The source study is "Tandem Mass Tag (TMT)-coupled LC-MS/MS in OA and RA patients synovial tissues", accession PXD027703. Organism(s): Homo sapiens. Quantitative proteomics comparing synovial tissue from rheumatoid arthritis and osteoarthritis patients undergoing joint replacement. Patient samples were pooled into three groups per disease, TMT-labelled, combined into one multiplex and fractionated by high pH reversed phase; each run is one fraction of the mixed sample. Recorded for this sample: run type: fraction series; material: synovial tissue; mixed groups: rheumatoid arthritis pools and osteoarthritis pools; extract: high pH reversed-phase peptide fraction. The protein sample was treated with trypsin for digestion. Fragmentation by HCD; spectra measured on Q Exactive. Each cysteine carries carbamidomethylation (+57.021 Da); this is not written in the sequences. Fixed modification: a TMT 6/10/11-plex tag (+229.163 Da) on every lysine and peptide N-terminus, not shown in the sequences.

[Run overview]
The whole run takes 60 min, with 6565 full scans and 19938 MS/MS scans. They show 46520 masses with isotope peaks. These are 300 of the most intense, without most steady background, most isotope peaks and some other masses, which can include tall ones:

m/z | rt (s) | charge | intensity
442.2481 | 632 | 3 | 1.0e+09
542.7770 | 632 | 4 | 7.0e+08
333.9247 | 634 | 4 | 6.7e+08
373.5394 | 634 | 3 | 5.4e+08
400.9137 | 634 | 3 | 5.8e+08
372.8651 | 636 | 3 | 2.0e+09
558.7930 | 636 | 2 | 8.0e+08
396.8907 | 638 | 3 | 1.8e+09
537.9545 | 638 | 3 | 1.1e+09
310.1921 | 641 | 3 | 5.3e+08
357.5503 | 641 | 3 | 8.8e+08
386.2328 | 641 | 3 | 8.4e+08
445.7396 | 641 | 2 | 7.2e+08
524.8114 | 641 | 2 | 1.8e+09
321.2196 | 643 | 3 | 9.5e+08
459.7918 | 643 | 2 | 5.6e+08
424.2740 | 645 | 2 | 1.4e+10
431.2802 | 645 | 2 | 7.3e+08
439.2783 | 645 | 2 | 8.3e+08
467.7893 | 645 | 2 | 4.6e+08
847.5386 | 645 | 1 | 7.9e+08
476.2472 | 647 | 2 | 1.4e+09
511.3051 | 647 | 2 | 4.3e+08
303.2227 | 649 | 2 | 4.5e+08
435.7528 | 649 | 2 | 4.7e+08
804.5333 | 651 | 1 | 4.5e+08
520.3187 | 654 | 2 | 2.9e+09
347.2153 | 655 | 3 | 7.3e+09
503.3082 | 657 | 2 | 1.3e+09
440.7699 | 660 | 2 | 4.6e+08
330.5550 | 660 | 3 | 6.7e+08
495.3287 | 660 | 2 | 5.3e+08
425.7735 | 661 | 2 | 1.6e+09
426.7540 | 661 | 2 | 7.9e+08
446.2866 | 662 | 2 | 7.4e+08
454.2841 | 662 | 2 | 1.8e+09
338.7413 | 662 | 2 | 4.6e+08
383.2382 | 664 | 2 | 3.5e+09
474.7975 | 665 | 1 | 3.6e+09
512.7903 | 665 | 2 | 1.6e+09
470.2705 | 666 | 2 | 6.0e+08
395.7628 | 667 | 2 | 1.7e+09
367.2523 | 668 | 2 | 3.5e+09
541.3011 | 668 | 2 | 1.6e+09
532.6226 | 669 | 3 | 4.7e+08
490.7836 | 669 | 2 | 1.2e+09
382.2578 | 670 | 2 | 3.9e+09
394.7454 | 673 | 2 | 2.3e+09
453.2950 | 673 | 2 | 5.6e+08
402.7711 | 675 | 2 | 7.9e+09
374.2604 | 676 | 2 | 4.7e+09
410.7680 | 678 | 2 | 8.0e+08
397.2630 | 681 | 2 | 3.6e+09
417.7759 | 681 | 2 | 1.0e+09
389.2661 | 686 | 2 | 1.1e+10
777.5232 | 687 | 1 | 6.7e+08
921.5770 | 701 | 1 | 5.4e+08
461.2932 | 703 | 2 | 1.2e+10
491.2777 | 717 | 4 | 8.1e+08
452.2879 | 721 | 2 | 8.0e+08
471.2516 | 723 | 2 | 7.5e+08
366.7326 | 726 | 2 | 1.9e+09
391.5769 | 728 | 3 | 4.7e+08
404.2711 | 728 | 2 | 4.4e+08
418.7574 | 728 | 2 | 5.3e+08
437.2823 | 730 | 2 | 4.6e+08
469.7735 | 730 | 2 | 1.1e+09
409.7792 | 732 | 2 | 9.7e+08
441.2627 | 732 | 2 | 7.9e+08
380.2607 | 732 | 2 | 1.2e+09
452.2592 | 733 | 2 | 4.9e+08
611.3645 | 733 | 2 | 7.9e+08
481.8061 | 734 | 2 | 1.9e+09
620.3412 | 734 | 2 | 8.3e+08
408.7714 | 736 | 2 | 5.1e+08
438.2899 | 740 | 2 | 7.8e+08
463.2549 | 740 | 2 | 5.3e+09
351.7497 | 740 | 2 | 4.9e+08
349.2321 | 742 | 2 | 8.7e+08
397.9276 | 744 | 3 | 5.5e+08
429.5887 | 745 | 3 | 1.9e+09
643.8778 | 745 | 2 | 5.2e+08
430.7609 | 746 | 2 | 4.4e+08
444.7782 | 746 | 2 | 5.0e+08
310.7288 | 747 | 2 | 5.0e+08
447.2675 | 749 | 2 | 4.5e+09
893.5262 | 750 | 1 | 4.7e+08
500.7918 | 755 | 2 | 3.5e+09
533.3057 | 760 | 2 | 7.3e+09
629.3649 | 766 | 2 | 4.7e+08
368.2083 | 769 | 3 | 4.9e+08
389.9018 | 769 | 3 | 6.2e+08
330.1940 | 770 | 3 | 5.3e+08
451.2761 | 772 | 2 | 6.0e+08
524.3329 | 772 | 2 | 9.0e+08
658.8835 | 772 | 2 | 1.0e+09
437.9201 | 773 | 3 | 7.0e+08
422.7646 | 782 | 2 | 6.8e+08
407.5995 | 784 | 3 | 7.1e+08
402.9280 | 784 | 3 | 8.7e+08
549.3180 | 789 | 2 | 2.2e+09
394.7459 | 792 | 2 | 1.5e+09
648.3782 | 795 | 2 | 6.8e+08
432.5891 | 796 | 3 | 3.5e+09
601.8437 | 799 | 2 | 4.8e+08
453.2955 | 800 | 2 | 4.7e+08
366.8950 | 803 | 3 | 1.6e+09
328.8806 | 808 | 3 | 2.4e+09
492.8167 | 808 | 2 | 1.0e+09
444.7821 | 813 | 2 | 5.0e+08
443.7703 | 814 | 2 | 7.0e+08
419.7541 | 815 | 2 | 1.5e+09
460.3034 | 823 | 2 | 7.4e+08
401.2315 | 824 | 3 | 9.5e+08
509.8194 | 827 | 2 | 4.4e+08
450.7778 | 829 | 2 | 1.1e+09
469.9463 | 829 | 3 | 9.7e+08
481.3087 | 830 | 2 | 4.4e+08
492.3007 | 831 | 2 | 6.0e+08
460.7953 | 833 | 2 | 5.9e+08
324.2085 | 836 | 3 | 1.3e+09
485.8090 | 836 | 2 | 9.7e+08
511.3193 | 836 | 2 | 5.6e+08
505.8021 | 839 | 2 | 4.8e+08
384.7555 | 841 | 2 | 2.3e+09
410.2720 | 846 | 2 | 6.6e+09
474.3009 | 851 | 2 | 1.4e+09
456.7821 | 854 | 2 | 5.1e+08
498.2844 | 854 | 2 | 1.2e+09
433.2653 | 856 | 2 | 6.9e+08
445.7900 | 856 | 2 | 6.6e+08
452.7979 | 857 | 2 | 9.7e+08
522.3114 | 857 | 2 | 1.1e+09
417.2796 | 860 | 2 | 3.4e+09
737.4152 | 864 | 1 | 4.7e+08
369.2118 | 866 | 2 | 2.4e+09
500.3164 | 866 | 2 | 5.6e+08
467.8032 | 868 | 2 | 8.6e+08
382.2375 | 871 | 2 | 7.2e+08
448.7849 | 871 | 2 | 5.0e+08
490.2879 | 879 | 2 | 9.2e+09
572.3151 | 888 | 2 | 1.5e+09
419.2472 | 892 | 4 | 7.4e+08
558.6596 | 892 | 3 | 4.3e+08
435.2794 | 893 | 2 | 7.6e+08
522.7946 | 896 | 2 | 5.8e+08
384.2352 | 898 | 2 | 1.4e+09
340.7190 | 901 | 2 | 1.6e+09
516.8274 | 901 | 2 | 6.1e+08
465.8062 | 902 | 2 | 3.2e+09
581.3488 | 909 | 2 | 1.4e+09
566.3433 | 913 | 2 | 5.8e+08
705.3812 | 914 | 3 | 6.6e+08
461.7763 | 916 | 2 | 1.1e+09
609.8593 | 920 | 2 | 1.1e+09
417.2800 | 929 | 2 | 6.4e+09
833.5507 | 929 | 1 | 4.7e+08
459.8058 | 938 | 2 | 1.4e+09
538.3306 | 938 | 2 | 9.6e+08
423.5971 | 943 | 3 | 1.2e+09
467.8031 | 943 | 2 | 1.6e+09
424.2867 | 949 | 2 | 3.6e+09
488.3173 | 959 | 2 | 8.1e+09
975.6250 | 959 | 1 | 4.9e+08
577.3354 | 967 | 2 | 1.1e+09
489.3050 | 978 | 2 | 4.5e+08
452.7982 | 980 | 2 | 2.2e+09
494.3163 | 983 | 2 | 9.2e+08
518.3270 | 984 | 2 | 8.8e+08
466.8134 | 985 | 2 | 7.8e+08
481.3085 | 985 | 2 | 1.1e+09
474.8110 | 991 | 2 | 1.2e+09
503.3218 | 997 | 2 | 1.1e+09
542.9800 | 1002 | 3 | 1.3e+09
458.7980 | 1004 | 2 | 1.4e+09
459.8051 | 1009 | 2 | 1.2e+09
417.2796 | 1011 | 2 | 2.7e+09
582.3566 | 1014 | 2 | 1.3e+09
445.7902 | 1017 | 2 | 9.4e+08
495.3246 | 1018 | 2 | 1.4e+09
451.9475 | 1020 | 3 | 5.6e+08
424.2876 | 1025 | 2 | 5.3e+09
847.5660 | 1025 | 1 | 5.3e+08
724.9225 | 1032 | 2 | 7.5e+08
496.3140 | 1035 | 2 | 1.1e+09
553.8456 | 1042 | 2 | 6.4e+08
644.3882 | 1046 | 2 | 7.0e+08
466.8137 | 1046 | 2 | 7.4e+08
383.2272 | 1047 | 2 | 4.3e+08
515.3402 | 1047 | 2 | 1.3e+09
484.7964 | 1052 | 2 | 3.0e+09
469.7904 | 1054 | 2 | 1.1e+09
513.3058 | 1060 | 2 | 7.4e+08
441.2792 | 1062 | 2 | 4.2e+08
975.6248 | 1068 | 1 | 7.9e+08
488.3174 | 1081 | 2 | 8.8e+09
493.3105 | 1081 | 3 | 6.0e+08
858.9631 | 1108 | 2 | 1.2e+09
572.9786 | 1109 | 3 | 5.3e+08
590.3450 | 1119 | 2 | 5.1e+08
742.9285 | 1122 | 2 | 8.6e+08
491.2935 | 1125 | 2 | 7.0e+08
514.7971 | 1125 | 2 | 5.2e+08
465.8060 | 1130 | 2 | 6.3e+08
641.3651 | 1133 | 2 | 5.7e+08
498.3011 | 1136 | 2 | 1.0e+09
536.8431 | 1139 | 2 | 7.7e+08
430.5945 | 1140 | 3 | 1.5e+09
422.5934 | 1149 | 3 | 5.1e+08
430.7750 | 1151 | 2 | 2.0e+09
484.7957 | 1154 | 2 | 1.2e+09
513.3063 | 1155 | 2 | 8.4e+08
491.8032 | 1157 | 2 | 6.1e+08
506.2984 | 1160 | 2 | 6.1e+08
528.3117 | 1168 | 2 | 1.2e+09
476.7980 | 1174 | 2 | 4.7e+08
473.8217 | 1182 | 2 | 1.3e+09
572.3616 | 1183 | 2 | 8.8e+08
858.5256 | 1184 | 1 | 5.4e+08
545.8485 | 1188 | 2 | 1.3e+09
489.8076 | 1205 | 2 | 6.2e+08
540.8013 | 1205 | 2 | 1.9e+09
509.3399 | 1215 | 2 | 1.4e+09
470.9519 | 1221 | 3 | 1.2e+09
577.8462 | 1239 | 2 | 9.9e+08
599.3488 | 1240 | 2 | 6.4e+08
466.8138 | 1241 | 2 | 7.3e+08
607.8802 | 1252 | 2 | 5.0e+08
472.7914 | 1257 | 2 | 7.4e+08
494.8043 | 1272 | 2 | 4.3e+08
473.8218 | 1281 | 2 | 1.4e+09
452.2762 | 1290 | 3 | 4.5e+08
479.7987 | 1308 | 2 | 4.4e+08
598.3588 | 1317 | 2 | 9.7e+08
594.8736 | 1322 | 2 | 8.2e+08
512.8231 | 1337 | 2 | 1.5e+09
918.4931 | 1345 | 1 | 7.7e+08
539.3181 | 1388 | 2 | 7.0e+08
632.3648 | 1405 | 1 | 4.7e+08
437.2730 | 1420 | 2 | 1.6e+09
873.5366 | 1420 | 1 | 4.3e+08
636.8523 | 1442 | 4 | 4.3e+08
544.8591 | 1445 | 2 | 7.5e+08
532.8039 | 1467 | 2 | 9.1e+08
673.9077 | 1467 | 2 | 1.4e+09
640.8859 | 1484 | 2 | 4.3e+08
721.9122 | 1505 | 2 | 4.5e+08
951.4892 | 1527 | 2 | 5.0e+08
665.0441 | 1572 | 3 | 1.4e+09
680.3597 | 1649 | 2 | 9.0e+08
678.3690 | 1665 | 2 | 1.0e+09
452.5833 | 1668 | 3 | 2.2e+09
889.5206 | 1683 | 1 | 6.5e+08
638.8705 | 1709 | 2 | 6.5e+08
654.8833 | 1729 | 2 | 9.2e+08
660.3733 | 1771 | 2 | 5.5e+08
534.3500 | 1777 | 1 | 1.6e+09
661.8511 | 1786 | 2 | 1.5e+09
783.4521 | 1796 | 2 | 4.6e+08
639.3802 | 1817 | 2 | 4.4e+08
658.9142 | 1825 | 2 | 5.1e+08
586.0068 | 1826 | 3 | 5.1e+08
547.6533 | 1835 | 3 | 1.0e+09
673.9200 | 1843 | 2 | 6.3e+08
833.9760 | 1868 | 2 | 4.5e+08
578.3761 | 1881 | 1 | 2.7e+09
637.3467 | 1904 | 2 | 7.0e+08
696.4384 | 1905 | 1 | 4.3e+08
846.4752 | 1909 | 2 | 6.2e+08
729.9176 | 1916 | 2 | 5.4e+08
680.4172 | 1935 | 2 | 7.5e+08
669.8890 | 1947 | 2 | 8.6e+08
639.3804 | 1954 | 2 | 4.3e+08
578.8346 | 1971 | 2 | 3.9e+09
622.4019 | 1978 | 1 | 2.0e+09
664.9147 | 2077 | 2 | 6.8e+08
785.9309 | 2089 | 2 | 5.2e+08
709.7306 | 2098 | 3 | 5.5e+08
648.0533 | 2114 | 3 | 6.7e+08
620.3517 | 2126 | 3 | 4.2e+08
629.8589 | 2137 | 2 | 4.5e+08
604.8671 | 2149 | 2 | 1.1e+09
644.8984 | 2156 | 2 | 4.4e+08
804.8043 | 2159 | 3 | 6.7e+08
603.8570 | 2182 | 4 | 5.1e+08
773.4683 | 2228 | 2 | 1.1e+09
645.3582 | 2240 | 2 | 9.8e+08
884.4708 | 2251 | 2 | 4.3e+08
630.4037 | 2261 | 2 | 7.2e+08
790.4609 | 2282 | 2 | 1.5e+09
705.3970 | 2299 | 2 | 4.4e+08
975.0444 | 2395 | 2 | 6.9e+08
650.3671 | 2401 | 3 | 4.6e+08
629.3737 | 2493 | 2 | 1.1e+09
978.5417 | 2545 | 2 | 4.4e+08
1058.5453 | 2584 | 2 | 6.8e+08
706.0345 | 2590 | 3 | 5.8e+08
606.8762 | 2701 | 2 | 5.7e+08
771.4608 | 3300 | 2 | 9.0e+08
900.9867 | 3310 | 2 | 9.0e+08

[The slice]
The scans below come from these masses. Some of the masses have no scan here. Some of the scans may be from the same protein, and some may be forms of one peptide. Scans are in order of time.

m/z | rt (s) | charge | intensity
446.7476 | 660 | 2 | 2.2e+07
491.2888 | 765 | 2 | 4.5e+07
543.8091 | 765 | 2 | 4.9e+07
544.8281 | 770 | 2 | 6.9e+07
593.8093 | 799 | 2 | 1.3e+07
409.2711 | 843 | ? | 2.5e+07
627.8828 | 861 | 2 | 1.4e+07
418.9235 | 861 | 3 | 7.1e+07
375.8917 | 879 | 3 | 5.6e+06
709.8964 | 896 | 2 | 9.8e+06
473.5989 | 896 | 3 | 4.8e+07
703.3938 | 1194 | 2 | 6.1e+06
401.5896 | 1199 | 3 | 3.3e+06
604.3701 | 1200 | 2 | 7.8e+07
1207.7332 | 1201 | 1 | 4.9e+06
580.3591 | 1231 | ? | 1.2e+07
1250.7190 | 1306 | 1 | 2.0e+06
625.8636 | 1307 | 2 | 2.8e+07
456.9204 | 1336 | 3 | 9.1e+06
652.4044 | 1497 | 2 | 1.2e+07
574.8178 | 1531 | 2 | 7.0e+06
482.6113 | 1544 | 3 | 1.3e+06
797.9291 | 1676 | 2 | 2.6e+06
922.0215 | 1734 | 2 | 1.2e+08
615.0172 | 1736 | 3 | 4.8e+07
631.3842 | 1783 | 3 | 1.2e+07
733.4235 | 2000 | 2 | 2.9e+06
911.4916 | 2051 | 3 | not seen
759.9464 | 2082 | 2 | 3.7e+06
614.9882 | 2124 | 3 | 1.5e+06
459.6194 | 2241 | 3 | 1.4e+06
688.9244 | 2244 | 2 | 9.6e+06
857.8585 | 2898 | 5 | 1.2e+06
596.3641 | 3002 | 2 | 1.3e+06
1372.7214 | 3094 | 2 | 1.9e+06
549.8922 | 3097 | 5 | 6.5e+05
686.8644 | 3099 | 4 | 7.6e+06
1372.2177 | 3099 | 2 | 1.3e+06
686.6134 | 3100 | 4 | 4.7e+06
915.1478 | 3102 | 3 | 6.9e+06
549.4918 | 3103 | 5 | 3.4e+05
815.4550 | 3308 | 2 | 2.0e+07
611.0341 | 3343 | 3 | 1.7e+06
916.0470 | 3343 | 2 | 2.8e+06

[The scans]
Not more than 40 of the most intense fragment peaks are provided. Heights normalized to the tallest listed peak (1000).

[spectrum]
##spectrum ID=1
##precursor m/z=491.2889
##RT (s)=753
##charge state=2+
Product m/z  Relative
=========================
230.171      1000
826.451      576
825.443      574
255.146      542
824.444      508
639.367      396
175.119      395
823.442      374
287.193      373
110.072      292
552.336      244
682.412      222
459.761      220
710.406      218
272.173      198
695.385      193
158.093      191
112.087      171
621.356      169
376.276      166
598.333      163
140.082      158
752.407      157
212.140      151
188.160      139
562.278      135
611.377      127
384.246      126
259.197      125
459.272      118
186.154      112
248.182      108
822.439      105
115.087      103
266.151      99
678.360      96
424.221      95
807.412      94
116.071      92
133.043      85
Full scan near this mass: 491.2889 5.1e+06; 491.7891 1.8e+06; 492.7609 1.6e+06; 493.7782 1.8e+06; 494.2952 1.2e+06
Fragment annotation: y1 175.119, y2 272.173, y6 598.333, y7 695.385, b1 287.193, b2 384.246, b4 552.336, b5 639.367, b6 710.406, y1-17 158.093, y2-17 255.146, y7-17 678.360, b5-18 621.356, a1 259.197, a5 611.377, a6 682.412, int. PPA 266.151, int. PPASA 424.221, immonium R-17 112.087, intact tag 230.171
Plausible peptides:
1. GPPASAPR, 0.99

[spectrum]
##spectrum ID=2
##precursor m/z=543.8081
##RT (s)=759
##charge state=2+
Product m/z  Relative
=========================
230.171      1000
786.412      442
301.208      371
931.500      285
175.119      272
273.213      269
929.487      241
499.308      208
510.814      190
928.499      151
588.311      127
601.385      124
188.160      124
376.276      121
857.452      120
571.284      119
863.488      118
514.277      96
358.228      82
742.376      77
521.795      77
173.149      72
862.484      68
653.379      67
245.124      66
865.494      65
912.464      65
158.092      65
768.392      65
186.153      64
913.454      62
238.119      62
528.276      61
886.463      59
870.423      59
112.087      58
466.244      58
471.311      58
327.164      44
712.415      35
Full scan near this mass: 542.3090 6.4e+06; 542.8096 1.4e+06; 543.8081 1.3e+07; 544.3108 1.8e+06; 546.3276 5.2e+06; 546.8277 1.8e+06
Fragment annotation: y1 175.119, y6 588.311, y8 786.412, b1 301.208, b3 499.308, b5 653.379, y1-17 158.092, y2-17 245.124, y6-17 571.284, a1 273.213, a3 471.311, int. PGTA 327.164, immonium R-17 112.087, intact tag 230.171
Plausible peptides:
1. APTPGTASR, 0.99

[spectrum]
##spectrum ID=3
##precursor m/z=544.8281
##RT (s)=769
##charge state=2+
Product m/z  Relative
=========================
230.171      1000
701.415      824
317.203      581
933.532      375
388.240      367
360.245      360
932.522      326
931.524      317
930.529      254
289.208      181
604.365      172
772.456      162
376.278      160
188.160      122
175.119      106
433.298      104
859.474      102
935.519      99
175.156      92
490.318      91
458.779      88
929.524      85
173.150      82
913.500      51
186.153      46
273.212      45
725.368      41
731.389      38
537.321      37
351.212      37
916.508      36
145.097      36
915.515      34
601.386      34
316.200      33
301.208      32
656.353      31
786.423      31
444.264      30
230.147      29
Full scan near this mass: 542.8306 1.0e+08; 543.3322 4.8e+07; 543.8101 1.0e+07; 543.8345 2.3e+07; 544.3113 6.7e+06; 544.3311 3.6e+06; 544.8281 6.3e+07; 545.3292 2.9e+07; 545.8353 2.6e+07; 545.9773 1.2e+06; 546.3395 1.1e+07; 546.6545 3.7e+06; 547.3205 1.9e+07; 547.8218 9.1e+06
Fragment annotation: y1 376.278, y2 433.298, y3 490.318, y5 604.365, y6 701.415, y6^2 351.212, y7 772.456, b1 317.203, b2 388.240, b6 656.353, a1 289.208, a2 360.245, intact tag 230.171
Plausible peptides:
1. SAPGGGGK, 0.99

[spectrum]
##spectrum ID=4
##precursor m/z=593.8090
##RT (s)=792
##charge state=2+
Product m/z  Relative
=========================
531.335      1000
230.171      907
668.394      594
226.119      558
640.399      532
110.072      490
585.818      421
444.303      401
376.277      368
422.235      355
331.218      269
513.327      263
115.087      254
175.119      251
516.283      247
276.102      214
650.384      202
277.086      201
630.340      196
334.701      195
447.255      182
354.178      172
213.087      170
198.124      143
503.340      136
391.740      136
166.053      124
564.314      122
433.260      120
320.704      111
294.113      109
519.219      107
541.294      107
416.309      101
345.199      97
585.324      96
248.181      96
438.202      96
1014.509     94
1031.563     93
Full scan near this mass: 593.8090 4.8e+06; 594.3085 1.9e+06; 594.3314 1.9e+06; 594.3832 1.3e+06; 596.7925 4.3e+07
Fragment annotation: y1 166.053, y2 294.113, y4 519.219, b1 331.218, b2 444.303, b3 531.335, b4 668.394, b4^2 334.701, b6^2 447.255, y2-18 276.102, y2-17 277.086, b3-18 513.327, b4-18 650.384, a2 416.309, a3 503.340, a4 640.399, int. PQ-28 198.124, int. PQ 226.119, int. PQQ 354.178, immonium H 110.072, intact tag 230.171
Plausible peptides:
1. TLSHPQQM[Oxidation], 0.99

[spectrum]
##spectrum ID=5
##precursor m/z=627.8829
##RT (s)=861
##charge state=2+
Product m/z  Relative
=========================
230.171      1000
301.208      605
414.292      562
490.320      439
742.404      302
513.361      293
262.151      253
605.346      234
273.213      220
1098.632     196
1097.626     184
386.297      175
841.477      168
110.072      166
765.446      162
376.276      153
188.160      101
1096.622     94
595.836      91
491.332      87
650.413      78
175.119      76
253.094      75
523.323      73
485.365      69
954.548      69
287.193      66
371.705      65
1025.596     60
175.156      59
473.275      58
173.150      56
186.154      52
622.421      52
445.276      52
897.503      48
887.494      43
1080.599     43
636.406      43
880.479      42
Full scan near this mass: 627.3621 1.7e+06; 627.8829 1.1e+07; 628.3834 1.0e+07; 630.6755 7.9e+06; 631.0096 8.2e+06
Fragment annotation: y1 376.276, y2 490.320, y3 605.346, y4 742.404, y4^2 371.705, y5 841.477, b1 301.208, b2 414.292, b3 513.361, b4 650.413, b5 765.446, a1 273.213, a2 386.297, a3 485.365, a4 622.421, int. HD 253.094, immonium H 110.072, intact tag 230.171
Plausible peptides:
1. AIVHDNK, 0.99

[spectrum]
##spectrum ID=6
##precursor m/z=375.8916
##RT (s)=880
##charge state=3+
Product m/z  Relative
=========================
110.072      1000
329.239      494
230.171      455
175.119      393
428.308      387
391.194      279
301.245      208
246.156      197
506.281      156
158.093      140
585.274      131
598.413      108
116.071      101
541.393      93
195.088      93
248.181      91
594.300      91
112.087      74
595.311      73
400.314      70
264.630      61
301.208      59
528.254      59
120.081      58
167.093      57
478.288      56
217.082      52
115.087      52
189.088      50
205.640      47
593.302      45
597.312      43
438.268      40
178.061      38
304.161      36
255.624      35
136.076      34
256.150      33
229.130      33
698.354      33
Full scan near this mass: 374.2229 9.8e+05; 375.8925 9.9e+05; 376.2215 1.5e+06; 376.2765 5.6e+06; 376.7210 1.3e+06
Fragment annotation: y1 175.119, y2 304.161, y3 391.194, y4 528.254, y4^2 264.630, y5 585.274, y6 698.354, b1 329.239, b2 428.308, b3 541.393, b4 598.413, y1-17 158.093, y4-18^2 255.624, a1 301.245, a2 400.314, int. GH-28 167.093, int. SE-28 189.088, int. GH 195.088, int. SE 217.082, immonium H 110.072, immonium R-17 112.087, intact tag 230.171
Plausible peptides:
1. VVLGHSER, 0.99

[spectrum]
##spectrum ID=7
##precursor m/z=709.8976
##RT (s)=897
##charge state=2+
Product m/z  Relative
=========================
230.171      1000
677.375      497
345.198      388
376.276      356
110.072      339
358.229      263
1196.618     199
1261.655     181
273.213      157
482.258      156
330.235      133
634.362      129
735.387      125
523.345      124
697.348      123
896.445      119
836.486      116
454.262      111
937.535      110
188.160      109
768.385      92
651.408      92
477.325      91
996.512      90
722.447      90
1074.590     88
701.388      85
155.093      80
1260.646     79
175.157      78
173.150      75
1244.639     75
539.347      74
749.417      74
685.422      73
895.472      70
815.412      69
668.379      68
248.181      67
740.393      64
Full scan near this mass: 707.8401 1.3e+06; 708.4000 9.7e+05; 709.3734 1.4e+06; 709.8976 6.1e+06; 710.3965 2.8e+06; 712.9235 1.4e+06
Fragment annotation: y1 376.276, y2 523.345, y3 651.408, y4 722.447, y5 836.486, y6 937.535, y7 1074.590, b1 345.198, b2 482.258, b4 697.348, b5 768.385, b6 896.445, a2 454.262, a5 740.393, precursor-17^2 701.388, immonium H 110.072, intact tag 230.171
Plausible peptides:
1. DHTNAQFK, 0.99

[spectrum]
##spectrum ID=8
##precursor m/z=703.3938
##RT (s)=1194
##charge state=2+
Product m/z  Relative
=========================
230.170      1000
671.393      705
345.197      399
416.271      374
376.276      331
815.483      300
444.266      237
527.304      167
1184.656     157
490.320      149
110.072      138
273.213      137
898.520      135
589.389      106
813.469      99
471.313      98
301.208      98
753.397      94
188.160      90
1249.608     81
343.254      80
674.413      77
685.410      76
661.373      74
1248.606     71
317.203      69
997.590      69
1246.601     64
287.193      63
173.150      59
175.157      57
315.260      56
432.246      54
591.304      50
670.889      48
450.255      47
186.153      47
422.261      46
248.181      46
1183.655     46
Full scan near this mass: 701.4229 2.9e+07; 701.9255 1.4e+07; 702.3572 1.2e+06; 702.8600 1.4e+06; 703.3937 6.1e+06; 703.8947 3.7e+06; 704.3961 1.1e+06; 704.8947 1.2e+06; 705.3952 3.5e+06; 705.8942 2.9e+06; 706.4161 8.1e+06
Fragment annotation: y1 376.276, y2 490.320, y3 589.389, y5 815.483, b1 345.197, b2 444.266, b3 591.304, y6-64 898.520, y7-64 997.590, b3-64 527.304, b5-64 753.397, a1 317.203, a2 416.271, precursor-64^2 671.393, intact tag 230.170
Plausible peptides:
1. DVM[Oxidation]PEVNK, 0.99

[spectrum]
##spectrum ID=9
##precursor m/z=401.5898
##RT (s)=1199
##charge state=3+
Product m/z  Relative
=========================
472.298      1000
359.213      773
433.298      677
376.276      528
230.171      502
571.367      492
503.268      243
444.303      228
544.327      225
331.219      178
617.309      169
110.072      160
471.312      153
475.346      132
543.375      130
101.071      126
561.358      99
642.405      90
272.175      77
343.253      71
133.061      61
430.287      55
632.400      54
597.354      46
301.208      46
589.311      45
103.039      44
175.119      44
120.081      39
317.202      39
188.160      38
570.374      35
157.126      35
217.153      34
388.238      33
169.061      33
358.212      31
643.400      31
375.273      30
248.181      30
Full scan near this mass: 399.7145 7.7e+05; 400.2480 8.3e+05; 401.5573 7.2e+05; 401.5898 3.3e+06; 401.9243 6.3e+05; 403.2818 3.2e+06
Fragment annotation: y1 376.276, y2 433.298, y2^2 217.153, y3 561.358, y4 632.400, b1 359.213, b2 472.298, b3 571.367, b4 642.405, y3-17 544.327, a1 331.219, a2 444.303, a3 543.375, immonium Q 101.071, intact tag 230.171
Plausible peptides:
1. ELVAQGK, 0.98

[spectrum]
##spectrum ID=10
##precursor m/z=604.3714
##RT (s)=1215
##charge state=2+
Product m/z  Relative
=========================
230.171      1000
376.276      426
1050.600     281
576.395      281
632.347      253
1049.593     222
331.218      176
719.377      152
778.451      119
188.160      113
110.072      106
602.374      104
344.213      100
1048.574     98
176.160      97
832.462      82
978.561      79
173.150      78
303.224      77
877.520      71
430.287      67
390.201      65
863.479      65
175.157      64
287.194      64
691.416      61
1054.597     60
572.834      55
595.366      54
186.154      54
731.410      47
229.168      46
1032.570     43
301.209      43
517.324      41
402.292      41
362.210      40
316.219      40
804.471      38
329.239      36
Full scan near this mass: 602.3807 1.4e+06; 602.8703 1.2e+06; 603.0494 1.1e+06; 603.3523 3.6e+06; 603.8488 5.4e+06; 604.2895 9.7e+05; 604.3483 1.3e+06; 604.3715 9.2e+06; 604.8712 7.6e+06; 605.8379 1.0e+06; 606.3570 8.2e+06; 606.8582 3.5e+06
Fragment annotation: y1 376.276, y3 576.395, y4 691.416, y5 778.451, y6 877.520, b1 331.218, b2 430.287, b3 517.324, b4 632.347, b5 719.377, b6 832.462, a1 303.224, a2 402.292, a6 804.471, precursor-18^2 595.366, intact tag 230.171
Plausible peptides:
1. TVSDSIK, 0.99

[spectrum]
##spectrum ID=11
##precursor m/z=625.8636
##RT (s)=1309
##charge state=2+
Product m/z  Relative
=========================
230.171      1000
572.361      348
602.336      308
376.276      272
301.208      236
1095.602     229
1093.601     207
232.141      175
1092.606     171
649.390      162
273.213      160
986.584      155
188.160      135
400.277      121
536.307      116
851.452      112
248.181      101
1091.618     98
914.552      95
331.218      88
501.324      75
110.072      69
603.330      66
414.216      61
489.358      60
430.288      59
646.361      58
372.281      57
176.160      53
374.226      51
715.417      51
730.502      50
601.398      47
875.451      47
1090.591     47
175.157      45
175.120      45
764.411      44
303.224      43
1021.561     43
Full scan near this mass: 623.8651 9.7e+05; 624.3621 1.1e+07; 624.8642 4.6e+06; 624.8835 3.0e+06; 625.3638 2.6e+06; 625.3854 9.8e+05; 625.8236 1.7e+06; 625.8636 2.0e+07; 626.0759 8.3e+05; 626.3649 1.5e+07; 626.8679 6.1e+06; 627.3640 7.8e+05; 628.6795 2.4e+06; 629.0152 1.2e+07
Fragment annotation: y1 376.276, y2 536.307, y3 649.390, y5 851.452, b1 301.208, b2 400.277, b4 602.336, b5 715.417, b6 875.451, a1 273.213, a2 372.281, intact tag 230.171
Plausible peptides:
1. AVSDICK, 0.99

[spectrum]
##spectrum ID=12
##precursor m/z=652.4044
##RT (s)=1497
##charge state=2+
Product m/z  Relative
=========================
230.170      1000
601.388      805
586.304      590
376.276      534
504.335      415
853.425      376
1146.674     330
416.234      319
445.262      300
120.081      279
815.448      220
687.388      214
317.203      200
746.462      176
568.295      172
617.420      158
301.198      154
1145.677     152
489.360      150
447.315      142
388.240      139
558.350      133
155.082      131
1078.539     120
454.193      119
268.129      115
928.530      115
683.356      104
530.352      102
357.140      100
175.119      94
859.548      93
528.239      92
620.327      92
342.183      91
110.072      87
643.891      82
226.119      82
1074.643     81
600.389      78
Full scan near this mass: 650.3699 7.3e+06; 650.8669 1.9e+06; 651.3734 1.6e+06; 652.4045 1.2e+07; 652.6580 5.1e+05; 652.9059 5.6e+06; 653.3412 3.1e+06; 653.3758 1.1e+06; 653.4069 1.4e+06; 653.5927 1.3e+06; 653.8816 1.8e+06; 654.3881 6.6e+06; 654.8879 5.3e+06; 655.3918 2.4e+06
Fragment annotation: y1 376.276, y2 489.360, y3 617.420, y4 746.462, y5 859.548, b1 317.203, b2 445.262, b3 558.350, b4 687.388, b5 815.448, b6 928.530, y3-17 600.389, a3 530.352, precursor-17^2 643.891, intact tag 230.170
Plausible peptides:
1. SQIEQLK, 0.99

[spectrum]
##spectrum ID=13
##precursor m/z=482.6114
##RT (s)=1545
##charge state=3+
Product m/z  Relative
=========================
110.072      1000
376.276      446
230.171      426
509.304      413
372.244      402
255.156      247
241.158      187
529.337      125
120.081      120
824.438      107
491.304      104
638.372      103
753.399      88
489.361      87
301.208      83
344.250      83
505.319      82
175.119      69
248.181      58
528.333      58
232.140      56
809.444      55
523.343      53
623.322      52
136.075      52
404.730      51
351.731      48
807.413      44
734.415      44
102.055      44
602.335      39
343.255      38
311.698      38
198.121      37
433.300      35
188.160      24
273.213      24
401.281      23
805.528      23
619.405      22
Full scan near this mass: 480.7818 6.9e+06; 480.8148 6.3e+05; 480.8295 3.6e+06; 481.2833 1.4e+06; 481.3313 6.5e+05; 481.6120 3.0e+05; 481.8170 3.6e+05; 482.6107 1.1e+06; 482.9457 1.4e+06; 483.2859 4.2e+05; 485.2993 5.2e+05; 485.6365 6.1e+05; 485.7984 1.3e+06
Fragment annotation: y1 376.276, y2 491.304, y3 638.372, y4 753.399, y5 824.438, b1 301.208, b2 372.244, b3 509.304, b3^2 255.156, b4^2 311.698, b6^2 404.730, y5-17 807.413, a1 273.213, a2 344.250, immonium H 110.072, immonium F 120.081, intact tag 230.171
Plausible peptides:
1. AAHLADFDK, 0.99

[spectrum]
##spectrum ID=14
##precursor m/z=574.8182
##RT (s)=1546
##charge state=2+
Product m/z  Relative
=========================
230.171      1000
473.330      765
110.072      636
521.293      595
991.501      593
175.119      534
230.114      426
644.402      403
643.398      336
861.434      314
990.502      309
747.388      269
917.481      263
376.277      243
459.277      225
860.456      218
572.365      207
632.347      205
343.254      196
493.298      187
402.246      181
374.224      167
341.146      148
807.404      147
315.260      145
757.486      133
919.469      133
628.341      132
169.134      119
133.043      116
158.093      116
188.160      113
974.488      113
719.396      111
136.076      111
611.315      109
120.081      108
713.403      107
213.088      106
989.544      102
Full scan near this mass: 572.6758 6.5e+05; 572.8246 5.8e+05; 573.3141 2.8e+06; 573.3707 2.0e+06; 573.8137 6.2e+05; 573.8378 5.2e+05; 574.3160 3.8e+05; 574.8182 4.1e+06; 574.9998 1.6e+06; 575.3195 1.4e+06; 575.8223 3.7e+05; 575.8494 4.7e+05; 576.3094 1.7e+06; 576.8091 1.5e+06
Fragment annotation: y1 175.119, y3 402.246, y5 628.341, b2 374.224, b3 521.293, b5 747.388, b6 861.434, y1-17 158.093, y5-17 611.315, a3 493.298, a5 719.396, int. PEN 341.146, immonium F 120.081, intact tag 230.171
Plausible peptides:
1. GSFPENLR, 0.99

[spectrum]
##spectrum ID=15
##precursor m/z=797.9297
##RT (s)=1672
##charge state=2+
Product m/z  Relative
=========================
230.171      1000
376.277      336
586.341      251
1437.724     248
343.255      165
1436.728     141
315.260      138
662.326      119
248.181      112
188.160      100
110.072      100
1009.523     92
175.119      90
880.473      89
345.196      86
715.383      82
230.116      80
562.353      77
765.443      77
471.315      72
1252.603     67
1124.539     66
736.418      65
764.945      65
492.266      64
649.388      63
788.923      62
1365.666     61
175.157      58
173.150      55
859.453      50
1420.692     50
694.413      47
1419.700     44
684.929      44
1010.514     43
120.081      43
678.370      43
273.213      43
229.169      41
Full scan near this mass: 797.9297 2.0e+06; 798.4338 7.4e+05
Fragment annotation: y1 376.277, y2 562.353, y3 649.388, y4 736.418, y6 880.473, y7 1009.523, y8 1124.539, y9 1252.603, b1 343.255, b2 471.315, b3 586.341, b4 715.383, a1 315.260, precursor-18^2 788.923, intact tag 230.171
Plausible peptides:
1. LQDEGSSSWK, 0.99

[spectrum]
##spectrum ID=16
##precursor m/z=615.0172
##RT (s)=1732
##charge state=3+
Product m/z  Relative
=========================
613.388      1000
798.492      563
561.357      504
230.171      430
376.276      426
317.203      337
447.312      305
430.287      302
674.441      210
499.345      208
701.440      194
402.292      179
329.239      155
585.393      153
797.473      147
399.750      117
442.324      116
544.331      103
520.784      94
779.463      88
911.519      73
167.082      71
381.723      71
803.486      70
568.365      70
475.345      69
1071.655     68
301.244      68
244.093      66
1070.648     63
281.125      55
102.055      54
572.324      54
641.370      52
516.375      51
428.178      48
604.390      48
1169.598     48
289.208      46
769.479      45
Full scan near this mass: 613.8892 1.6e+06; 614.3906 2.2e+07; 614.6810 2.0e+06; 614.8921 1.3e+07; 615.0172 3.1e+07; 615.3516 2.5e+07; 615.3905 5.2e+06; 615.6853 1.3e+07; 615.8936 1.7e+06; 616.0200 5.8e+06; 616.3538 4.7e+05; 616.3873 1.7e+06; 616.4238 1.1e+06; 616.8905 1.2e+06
Fragment annotation: y1 376.276, y2 447.312, y3 561.357, y4 674.441, y5 803.486, b1 329.239, b2 442.324, b3 499.345, b4 613.388, b6 797.473, b7 911.519, b9 1169.598, y2-17 430.287, y3-17 544.331, b6-18 779.463, a1 301.244, a4 585.393, a6 769.479, int. NE 244.093, int. PSNE 428.178, immonium E 102.055, intact tag 230.171
Plausible peptides:
1. VLGNPSNEELNAK, 0.99

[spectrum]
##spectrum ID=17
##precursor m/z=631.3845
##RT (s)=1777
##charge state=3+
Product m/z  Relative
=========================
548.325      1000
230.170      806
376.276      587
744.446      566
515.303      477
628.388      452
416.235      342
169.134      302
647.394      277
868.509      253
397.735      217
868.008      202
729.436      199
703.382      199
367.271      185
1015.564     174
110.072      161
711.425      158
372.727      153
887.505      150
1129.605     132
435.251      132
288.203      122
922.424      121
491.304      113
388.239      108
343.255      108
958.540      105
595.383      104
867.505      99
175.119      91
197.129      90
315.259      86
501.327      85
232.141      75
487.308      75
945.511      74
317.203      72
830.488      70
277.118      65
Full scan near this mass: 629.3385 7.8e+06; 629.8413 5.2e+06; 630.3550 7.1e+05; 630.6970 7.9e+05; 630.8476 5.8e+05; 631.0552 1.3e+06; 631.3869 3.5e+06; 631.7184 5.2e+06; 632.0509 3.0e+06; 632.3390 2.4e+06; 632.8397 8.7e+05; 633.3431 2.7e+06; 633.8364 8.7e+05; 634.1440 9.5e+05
Fragment annotation: y1 376.276, y2^2 367.271, y6^2 595.383, b1 317.203, b2 388.239, b3 501.327, b5 703.382, b7 945.511, y9-17^2 744.446, intact tag 230.170
Plausible peptides:
1. SAISDIEVDKK, 0.99

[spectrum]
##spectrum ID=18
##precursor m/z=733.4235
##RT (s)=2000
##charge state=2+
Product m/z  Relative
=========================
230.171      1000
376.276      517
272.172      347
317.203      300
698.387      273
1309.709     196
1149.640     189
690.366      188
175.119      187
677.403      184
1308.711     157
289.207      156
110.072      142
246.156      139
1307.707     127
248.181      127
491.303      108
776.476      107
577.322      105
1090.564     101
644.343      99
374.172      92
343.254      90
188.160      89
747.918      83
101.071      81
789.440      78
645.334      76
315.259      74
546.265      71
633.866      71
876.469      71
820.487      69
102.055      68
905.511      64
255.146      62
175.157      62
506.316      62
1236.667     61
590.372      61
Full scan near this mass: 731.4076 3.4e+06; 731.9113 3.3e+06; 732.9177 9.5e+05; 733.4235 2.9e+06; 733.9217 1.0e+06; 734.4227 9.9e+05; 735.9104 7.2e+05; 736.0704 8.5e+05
Fragment annotation: y1 376.276, y2 491.303, y3 590.372, y4 677.403, y5 776.476, y6 905.511, y8 1149.640, b1 317.203, b4 690.366, b5 789.440, b6 876.469, b8 1090.564, a1 289.207, int. PFE 374.172, immonium E 102.055, intact tag 230.171
Plausible peptides:
1. SPFEVSVDK, 0.99

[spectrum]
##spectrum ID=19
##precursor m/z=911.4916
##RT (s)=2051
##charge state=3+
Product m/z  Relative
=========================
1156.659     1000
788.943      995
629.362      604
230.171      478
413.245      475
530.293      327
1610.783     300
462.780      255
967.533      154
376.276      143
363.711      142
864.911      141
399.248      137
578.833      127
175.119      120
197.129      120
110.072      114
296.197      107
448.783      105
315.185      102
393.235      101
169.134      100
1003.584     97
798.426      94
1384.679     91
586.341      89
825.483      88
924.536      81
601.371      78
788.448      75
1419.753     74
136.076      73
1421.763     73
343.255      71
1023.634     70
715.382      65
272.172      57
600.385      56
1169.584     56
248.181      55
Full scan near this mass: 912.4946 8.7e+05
Fragment annotation: y1 175.119, y5 600.385, y8 967.533, y10 1169.584, y13 1384.679, y15 1610.783, b1 393.235, b2 530.293, b3 629.362, b3^2 315.185, b4^2 363.711, b5 825.483, b5^2 413.245, b6^2 462.780, a3 601.371, int. VP-28 169.134, int. VP 197.129, int. VPV 296.197, immonium H 110.072, immonium Y 136.076, intact tag 230.171
Plausible peptides:
1. YHVPVVVVPEGSASDTHEQAILR, 0.99

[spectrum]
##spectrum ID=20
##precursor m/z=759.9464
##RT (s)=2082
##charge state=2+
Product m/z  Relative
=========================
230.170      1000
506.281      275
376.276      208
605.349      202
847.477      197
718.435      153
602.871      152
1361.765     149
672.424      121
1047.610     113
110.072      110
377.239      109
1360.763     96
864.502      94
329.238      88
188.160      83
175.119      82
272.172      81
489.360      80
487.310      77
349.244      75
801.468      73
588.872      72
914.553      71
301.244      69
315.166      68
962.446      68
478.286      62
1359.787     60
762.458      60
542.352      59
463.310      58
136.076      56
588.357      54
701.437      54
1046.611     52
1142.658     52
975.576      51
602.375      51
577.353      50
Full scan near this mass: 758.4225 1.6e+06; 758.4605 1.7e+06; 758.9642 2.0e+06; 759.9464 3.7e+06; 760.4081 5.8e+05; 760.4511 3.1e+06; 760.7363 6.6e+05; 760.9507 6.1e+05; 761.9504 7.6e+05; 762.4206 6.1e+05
Fragment annotation: y3 315.166, y4 672.424, y5 801.468, y6 914.553, y8 1142.658, b1 377.239, b2 506.281, b3 605.349, b4 718.435, b5 847.477, b6^2 602.871, a1 349.244, a2 478.286, a3 577.353, intact tag 230.170
Plausible peptides:
1. FEVIEKPQA, 0.90

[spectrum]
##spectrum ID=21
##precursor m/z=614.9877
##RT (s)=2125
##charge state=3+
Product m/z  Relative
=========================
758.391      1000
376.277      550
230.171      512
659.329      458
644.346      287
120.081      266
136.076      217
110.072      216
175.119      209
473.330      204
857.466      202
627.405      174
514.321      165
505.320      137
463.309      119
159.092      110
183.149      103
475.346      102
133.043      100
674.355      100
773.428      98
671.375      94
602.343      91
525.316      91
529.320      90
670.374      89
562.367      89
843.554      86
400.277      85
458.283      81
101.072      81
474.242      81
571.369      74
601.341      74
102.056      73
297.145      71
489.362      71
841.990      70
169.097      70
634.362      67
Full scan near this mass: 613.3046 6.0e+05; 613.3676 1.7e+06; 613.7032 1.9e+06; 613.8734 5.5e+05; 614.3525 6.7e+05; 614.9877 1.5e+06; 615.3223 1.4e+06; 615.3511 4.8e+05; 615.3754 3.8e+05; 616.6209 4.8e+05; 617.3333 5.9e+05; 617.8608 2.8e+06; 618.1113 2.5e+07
Fragment annotation: y1 175.119, y5 659.329, y7 857.466, b2 400.277, b3 529.320, b4 644.346, b5 758.391, immonium E 102.056, immonium C(cam) 133.043, intact tag 230.171
Plausible peptides:
1. GIEDNPMVVPLCNR, 0.99

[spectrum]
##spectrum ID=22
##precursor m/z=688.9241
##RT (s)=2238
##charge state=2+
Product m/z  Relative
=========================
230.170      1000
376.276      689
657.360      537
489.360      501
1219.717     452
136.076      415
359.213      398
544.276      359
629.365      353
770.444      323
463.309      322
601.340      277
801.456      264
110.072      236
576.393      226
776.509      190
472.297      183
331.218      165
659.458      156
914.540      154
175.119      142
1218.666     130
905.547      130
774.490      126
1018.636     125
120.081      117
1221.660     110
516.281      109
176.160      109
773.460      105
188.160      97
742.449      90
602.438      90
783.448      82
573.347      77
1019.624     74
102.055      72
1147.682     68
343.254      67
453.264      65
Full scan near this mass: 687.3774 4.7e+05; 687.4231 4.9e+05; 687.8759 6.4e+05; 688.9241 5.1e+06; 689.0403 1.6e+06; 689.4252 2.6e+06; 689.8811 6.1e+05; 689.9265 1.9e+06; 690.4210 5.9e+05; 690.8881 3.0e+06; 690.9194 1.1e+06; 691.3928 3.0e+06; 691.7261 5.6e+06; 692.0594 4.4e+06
Fragment annotation: y1 376.276, y2 463.309, y3 576.393, y5 776.509, y6 905.547, y7 1018.636, b1 359.213, b2 472.297, b3 601.340, b5 801.456, b6 914.540, b5-18 783.448, a1 331.218, a3 573.347, a5 773.460, immonium E 102.055, intact tag 230.170
Plausible peptides:
1. ELESIISK, 0.99

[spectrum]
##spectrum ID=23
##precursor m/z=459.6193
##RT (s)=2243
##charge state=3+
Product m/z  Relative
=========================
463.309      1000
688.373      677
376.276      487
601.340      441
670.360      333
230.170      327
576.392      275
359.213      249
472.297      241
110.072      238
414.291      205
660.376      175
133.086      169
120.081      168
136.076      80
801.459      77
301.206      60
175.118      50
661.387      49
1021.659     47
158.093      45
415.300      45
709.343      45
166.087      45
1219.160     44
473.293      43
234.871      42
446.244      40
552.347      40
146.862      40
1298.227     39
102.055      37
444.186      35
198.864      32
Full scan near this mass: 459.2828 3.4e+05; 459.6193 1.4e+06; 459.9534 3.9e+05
The same neutral mass as scan 22, in a different charge state and at about the same time. Recurring here: that scan's b1, b2, b3, b5, y1, y2 and y3.
Fragment annotation: y1 376.276, y2 463.309, y3 576.392, b1 359.213, b2 472.297, b3 601.340, b4 688.373, b5 801.459, b4-18 670.360, a4 660.376, immonium E 102.055, intact tag 230.170
Plausible peptides:
1. ELESIISK, 0.99

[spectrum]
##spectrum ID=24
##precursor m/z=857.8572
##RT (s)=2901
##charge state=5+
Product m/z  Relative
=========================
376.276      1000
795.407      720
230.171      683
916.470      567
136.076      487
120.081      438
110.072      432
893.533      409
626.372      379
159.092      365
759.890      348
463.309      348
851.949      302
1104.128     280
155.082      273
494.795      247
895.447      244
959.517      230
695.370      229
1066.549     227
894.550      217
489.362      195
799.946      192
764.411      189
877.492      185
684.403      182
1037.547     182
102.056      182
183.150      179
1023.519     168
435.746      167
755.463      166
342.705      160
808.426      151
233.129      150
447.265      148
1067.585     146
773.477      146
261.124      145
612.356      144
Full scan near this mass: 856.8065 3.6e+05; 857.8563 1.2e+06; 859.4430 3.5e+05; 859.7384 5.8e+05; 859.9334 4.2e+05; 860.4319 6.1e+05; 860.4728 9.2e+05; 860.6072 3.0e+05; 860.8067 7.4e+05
Fragment annotation: y1 376.276, y2 463.309, y3 626.372, y6 893.533, y6^2 447.265, y8 1067.585, b8^2 695.370, b9^2 759.890, b10^2 795.407, b11^2 851.949, b12^2 916.470, int. GP 155.082, immonium E 102.056, immonium Y 136.076, intact tag 230.171
Plausible peptides:
1. KLDDQSEDEALELEGPLITPGSGSIYSSPGLYSK via the M+2 peak, 0.90

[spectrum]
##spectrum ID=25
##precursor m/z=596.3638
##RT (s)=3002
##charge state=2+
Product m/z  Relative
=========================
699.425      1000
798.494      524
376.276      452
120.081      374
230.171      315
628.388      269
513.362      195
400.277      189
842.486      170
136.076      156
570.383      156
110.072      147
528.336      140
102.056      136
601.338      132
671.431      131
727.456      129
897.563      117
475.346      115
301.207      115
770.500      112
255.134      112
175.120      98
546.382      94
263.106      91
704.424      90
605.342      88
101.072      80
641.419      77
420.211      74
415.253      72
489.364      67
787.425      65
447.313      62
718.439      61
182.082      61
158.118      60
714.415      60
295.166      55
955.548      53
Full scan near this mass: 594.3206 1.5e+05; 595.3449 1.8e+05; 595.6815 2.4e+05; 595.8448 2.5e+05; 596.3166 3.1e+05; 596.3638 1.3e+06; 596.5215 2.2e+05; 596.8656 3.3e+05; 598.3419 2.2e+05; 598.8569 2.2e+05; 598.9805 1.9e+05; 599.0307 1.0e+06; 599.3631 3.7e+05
Fragment annotation: y1 182.082, y2 295.166, b1 301.207, b2 400.277, b3 513.362, b4 570.383, b5 699.425, b6 798.494, b7 897.563, a5 671.431, a6 770.500, immonium E 102.056, immonium Y 136.076, intact tag 230.171
Plausible peptides:
1. AVLGEVVLY, 0.99

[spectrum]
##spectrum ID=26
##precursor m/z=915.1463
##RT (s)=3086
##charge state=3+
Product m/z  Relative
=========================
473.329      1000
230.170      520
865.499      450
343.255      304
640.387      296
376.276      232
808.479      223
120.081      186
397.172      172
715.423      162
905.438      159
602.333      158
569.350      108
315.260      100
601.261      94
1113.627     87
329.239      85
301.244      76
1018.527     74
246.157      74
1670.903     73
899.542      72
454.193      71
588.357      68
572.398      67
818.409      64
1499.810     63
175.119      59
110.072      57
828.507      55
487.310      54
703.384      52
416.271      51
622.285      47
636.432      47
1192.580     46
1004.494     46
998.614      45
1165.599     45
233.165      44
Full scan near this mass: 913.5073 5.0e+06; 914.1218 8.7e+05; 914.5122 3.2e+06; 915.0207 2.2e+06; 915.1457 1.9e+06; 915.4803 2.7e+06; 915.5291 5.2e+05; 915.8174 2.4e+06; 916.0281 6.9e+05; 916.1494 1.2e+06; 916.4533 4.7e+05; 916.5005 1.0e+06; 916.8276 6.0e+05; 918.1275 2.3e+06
Fragment annotation: y1 376.276, y2 473.329, y3 588.357, y4 703.384, y5 818.409, y6 905.438, y7 1018.527, y8 1165.599, b1 343.255, b3 569.350, b4 640.387, b6 808.479, b7 865.499, y21-17^2 1192.580, a1 315.260, int. PPSD 397.172, int. PPSDFG 601.261, immonium F 120.081, intact tag 230.170
Plausible peptides:
1. IPEAPAGPPSDFGLFLSDDDPK, 0.99

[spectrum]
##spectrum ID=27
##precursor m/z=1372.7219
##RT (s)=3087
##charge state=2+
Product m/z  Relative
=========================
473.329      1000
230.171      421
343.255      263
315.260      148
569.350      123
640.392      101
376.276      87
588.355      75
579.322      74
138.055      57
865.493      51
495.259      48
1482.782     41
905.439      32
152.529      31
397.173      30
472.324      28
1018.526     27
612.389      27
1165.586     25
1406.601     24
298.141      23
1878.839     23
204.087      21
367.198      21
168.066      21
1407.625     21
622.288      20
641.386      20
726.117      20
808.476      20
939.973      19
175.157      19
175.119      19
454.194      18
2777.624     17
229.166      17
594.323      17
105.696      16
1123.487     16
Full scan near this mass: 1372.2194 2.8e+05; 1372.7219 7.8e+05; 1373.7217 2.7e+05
Fragment annotation: y1 376.276, y2 473.329, y3 588.355, y6 905.439, y7 1018.526, y8 1165.586, y11 1482.782, y15^2 939.973, b1 343.255, b3 569.350, b4 640.392, b6 808.476, b7 865.493, a1 315.260, a4 612.389, int. PEA 298.141, int. PPSD 397.173, intact tag 230.171
Plausible peptides:
1. IPEAPAGPPSDFGLFLSDDDPK via the M+1 peak, 0.99

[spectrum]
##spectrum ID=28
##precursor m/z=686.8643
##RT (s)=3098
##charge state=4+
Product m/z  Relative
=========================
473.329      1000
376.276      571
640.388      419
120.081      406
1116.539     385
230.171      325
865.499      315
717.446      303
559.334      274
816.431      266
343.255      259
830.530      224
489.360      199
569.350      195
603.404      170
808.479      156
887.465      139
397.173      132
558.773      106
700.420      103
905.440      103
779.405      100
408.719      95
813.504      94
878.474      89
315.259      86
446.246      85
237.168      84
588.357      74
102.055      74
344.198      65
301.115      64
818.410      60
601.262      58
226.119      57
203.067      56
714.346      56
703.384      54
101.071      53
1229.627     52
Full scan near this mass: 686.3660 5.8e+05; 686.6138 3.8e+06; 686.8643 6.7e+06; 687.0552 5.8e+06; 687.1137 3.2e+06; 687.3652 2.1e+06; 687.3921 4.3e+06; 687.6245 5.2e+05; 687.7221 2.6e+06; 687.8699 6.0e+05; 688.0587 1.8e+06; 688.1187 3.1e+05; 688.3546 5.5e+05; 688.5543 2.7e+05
Fragment annotation: y1 376.276, y2 473.329, y2^2 237.168, y3 588.357, y4 703.384, y5 818.410, y6 905.440, b1 343.255, b3 569.350, b4 640.388, b6 808.479, b7 865.499, a1 315.259, int. SD 203.067, int. PAG 226.119, int. PPSD 397.173, int. PPSDFG 601.262, immonium E 102.055, immonium F 120.081, intact tag 230.171
Plausible peptides:
1. IPEAPAGPPSDFGLFLSDDDPK via the M+1 peak, 0.99

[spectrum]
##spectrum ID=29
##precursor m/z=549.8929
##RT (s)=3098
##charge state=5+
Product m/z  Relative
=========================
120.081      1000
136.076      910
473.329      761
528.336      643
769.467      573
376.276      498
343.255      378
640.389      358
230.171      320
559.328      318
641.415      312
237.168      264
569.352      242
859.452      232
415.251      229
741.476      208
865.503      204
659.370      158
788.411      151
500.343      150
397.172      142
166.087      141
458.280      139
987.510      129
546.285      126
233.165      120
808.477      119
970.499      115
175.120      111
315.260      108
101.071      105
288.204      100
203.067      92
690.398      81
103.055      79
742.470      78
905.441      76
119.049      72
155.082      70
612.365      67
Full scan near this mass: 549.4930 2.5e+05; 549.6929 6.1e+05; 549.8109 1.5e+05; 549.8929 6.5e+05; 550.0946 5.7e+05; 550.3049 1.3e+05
Fragment annotation: y1 376.276, y2 473.329, y2^2 237.168, y6 905.441, b1 343.255, b3 569.352, b4 640.389, b6 808.477, b7 865.503, a1 315.260, int. GP 155.082, int. SD 203.067, int. PPSD 397.172, immonium F 120.081, intact tag 230.171
Plausible peptides:
1. IPEAPAGPPSDFGLFLSDDDPK via the M+2 peak, 0.90

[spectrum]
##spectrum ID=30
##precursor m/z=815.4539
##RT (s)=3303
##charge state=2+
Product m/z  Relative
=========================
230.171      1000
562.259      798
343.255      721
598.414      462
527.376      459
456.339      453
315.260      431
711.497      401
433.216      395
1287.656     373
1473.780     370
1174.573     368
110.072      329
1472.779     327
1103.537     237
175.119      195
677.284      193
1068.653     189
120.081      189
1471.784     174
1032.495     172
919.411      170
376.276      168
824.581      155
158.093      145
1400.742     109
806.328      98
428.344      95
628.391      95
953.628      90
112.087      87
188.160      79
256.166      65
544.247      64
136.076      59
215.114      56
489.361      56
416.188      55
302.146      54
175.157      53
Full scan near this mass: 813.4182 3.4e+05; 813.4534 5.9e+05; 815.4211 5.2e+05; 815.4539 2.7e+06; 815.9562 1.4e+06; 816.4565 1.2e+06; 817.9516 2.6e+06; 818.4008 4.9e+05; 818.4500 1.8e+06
Fragment annotation: y1 175.119, y5 433.216, y6 562.259, y7 677.284, y8 806.328, y9 919.411, y10 1032.495, y11 1103.537, y12 1174.573, y13 1287.656, b1 343.255, b2 456.339, b3 527.376, b4 598.414, b5 711.497, b6 824.581, b7 953.628, b8 1068.653, y1-17 158.093, y2-17 215.114, y3-17 302.146, y5-17 416.188, y6-18 544.247, a1 315.260, a2 428.344, int. LAA 256.166, immonium R-17 112.087, intact tag 230.171
Plausible peptides:
1. LLAALLEDEGGSGR, 0.99

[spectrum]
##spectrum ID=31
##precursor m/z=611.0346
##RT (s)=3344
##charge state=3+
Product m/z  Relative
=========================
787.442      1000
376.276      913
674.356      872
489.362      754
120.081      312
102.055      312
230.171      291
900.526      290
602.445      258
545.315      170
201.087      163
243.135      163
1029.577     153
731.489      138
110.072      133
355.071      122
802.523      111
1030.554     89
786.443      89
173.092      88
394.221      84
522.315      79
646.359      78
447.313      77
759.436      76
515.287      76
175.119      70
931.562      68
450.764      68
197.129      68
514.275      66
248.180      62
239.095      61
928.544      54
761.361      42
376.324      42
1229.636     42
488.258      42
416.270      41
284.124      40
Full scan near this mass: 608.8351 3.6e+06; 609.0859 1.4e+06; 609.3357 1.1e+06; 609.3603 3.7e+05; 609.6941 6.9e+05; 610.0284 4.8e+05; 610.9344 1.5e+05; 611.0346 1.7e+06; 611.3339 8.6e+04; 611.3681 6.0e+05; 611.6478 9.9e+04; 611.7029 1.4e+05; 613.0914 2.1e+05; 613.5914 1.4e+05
Fragment annotation: y1 376.276, y2 489.362, y3 602.445, y4 731.489, y5 802.523, y6 931.562, b2 416.270, b3 545.315, b4 674.356, b5 787.442, b6 900.526, b7 1029.577, b9 1229.636, a4 646.359, int. EA-28 173.092, int. EA 201.087, int. EL 243.135, immonium E 102.055, intact tag 230.171
Plausible peptides:
1. SVEELLEAELLK, 0.99

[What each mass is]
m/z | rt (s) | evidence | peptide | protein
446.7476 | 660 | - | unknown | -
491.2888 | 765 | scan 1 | GPPASAPR | VWA1
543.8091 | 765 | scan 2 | APTPGTASR | VWA1
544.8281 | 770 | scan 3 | SAPGGGGK | LASP1
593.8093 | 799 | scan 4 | TLSHPQQM[Oxidation] | TLN1
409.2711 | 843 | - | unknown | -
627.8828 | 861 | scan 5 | AIVHDNK | FLNB
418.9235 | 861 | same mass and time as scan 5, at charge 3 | AIVHDNK | FLNB
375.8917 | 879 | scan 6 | VVLGHSER | TPI1
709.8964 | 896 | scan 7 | DHTNAQFK | NDUFS3
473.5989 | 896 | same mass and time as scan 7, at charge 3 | DHTNAQFK | NDUFS3
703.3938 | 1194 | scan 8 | DVM[Oxidation]PEVNK | GPI
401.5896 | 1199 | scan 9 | ELVAQGK | TLN1 (or a close relative)
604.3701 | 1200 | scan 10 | TVSDSIK | TLN1 (or a close relative)
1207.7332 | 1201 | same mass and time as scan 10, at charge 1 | TVSDSIK | TLN1 (or a close relative)
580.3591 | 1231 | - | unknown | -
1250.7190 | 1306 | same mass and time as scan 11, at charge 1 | AVSDICK | FERMT2 (or a close relative)
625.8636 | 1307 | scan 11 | AVSDICK | FERMT2 (or a close relative)
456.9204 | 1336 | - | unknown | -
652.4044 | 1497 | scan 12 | SQIEQLK | KTN1
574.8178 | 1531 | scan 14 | GSFPENLR | CD74
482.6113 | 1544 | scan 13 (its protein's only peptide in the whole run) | AAHLADFDK | RNASEL (rests on one peptide)
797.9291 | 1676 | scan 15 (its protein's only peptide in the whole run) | LQDEGSSSWK | SLC33A1 (rests on one peptide)
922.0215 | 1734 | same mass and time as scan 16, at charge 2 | VLGNPSNEELNAK | MYL1
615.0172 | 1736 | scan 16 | VLGNPSNEELNAK | MYL1
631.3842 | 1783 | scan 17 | SAISDIEVDKK | VARS1
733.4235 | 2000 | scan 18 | SPFEVSVDK | FLNB
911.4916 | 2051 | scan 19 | YHVPVVVVPEGSASDTHEQAILR | RPN2
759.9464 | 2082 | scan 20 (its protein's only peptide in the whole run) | FEVIEKPQA | ATP5PF (rests on one peptide)
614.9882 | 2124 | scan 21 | GIEDNPMVVPLCNR | VARS1
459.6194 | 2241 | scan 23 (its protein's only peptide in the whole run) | ELESIISK | CD38 (rests on one peptide)
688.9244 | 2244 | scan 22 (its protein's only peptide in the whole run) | ELESIISK | CD38 (rests on one peptide)
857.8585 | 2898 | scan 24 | KLDDQSEDEALELEGPLITPGSGSIYSSPGLYSK via the M+2 peak | FERMT2
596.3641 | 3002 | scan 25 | AVLGEVVLY | VARS1
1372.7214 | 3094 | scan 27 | IPEAPAGPPSDFGLFLSDDDPK via the M+1 peak | TLN1
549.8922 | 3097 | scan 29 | IPEAPAGPPSDFGLFLSDDDPK via the M+2 peak | TLN1
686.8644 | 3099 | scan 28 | IPEAPAGPPSDFGLFLSDDDPK via the M+1 peak | TLN1
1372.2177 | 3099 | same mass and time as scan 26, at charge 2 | IPEAPAGPPSDFGLFLSDDDPK | TLN1
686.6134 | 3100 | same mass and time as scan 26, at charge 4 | IPEAPAGPPSDFGLFLSDDDPK | TLN1
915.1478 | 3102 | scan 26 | IPEAPAGPPSDFGLFLSDDDPK | TLN1
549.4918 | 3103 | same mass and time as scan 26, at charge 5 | IPEAPAGPPSDFGLFLSDDDPK | TLN1
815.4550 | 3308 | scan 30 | LLAALLEDEGGSGR | TLN1
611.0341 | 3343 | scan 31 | SVEELLEAELLK | KTN1
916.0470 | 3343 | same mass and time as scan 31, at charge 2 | SVEELLEAELLK | KTN1

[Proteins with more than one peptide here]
- Scans 1 and 2: 2 peptides of von Willebrand factor A domain-containing protein 1 (VWA1, Q6PCB0). These scans cover residues 25-32 and 435-443 of its 445 residues.
- Scans 4, 9, 10, 26, 27, 28, 29 and 30: 5 peptides of Talin-1 (TLN1, Q9Y490). These scans cover residues 36-57, 593-606, 1639-1645, 1752-1759 and 2369-2375 of its 2541 residues. 2 of the peptides could also come from a close relative.
- Scans 5 and 18: 2 peptides of Filamin-B (FLNB, O75369). These scans cover residues 341-349 and 1566-1572 of its 2602 residues.
- Scans 11 and 24: 2 peptides of Fermitin family homolog 2 (FERMT2, Q96AC1). These scans cover residues 122-128 and 154-187 of its 680 residues. 1 of the peptides could also come from a close relative.
- Scans 12 and 31: 2 peptides of Kinectin (KTN1, Q86UP2). These scans cover residues 812-823 and 975-981 of its 1357 residues.
- Scans 17, 21 and 25: 3 peptides of Valine--tRNA ligase (VARS1, P26640). These scans cover residues 202-210, 483-493 and 652-665 of its 1264 residues.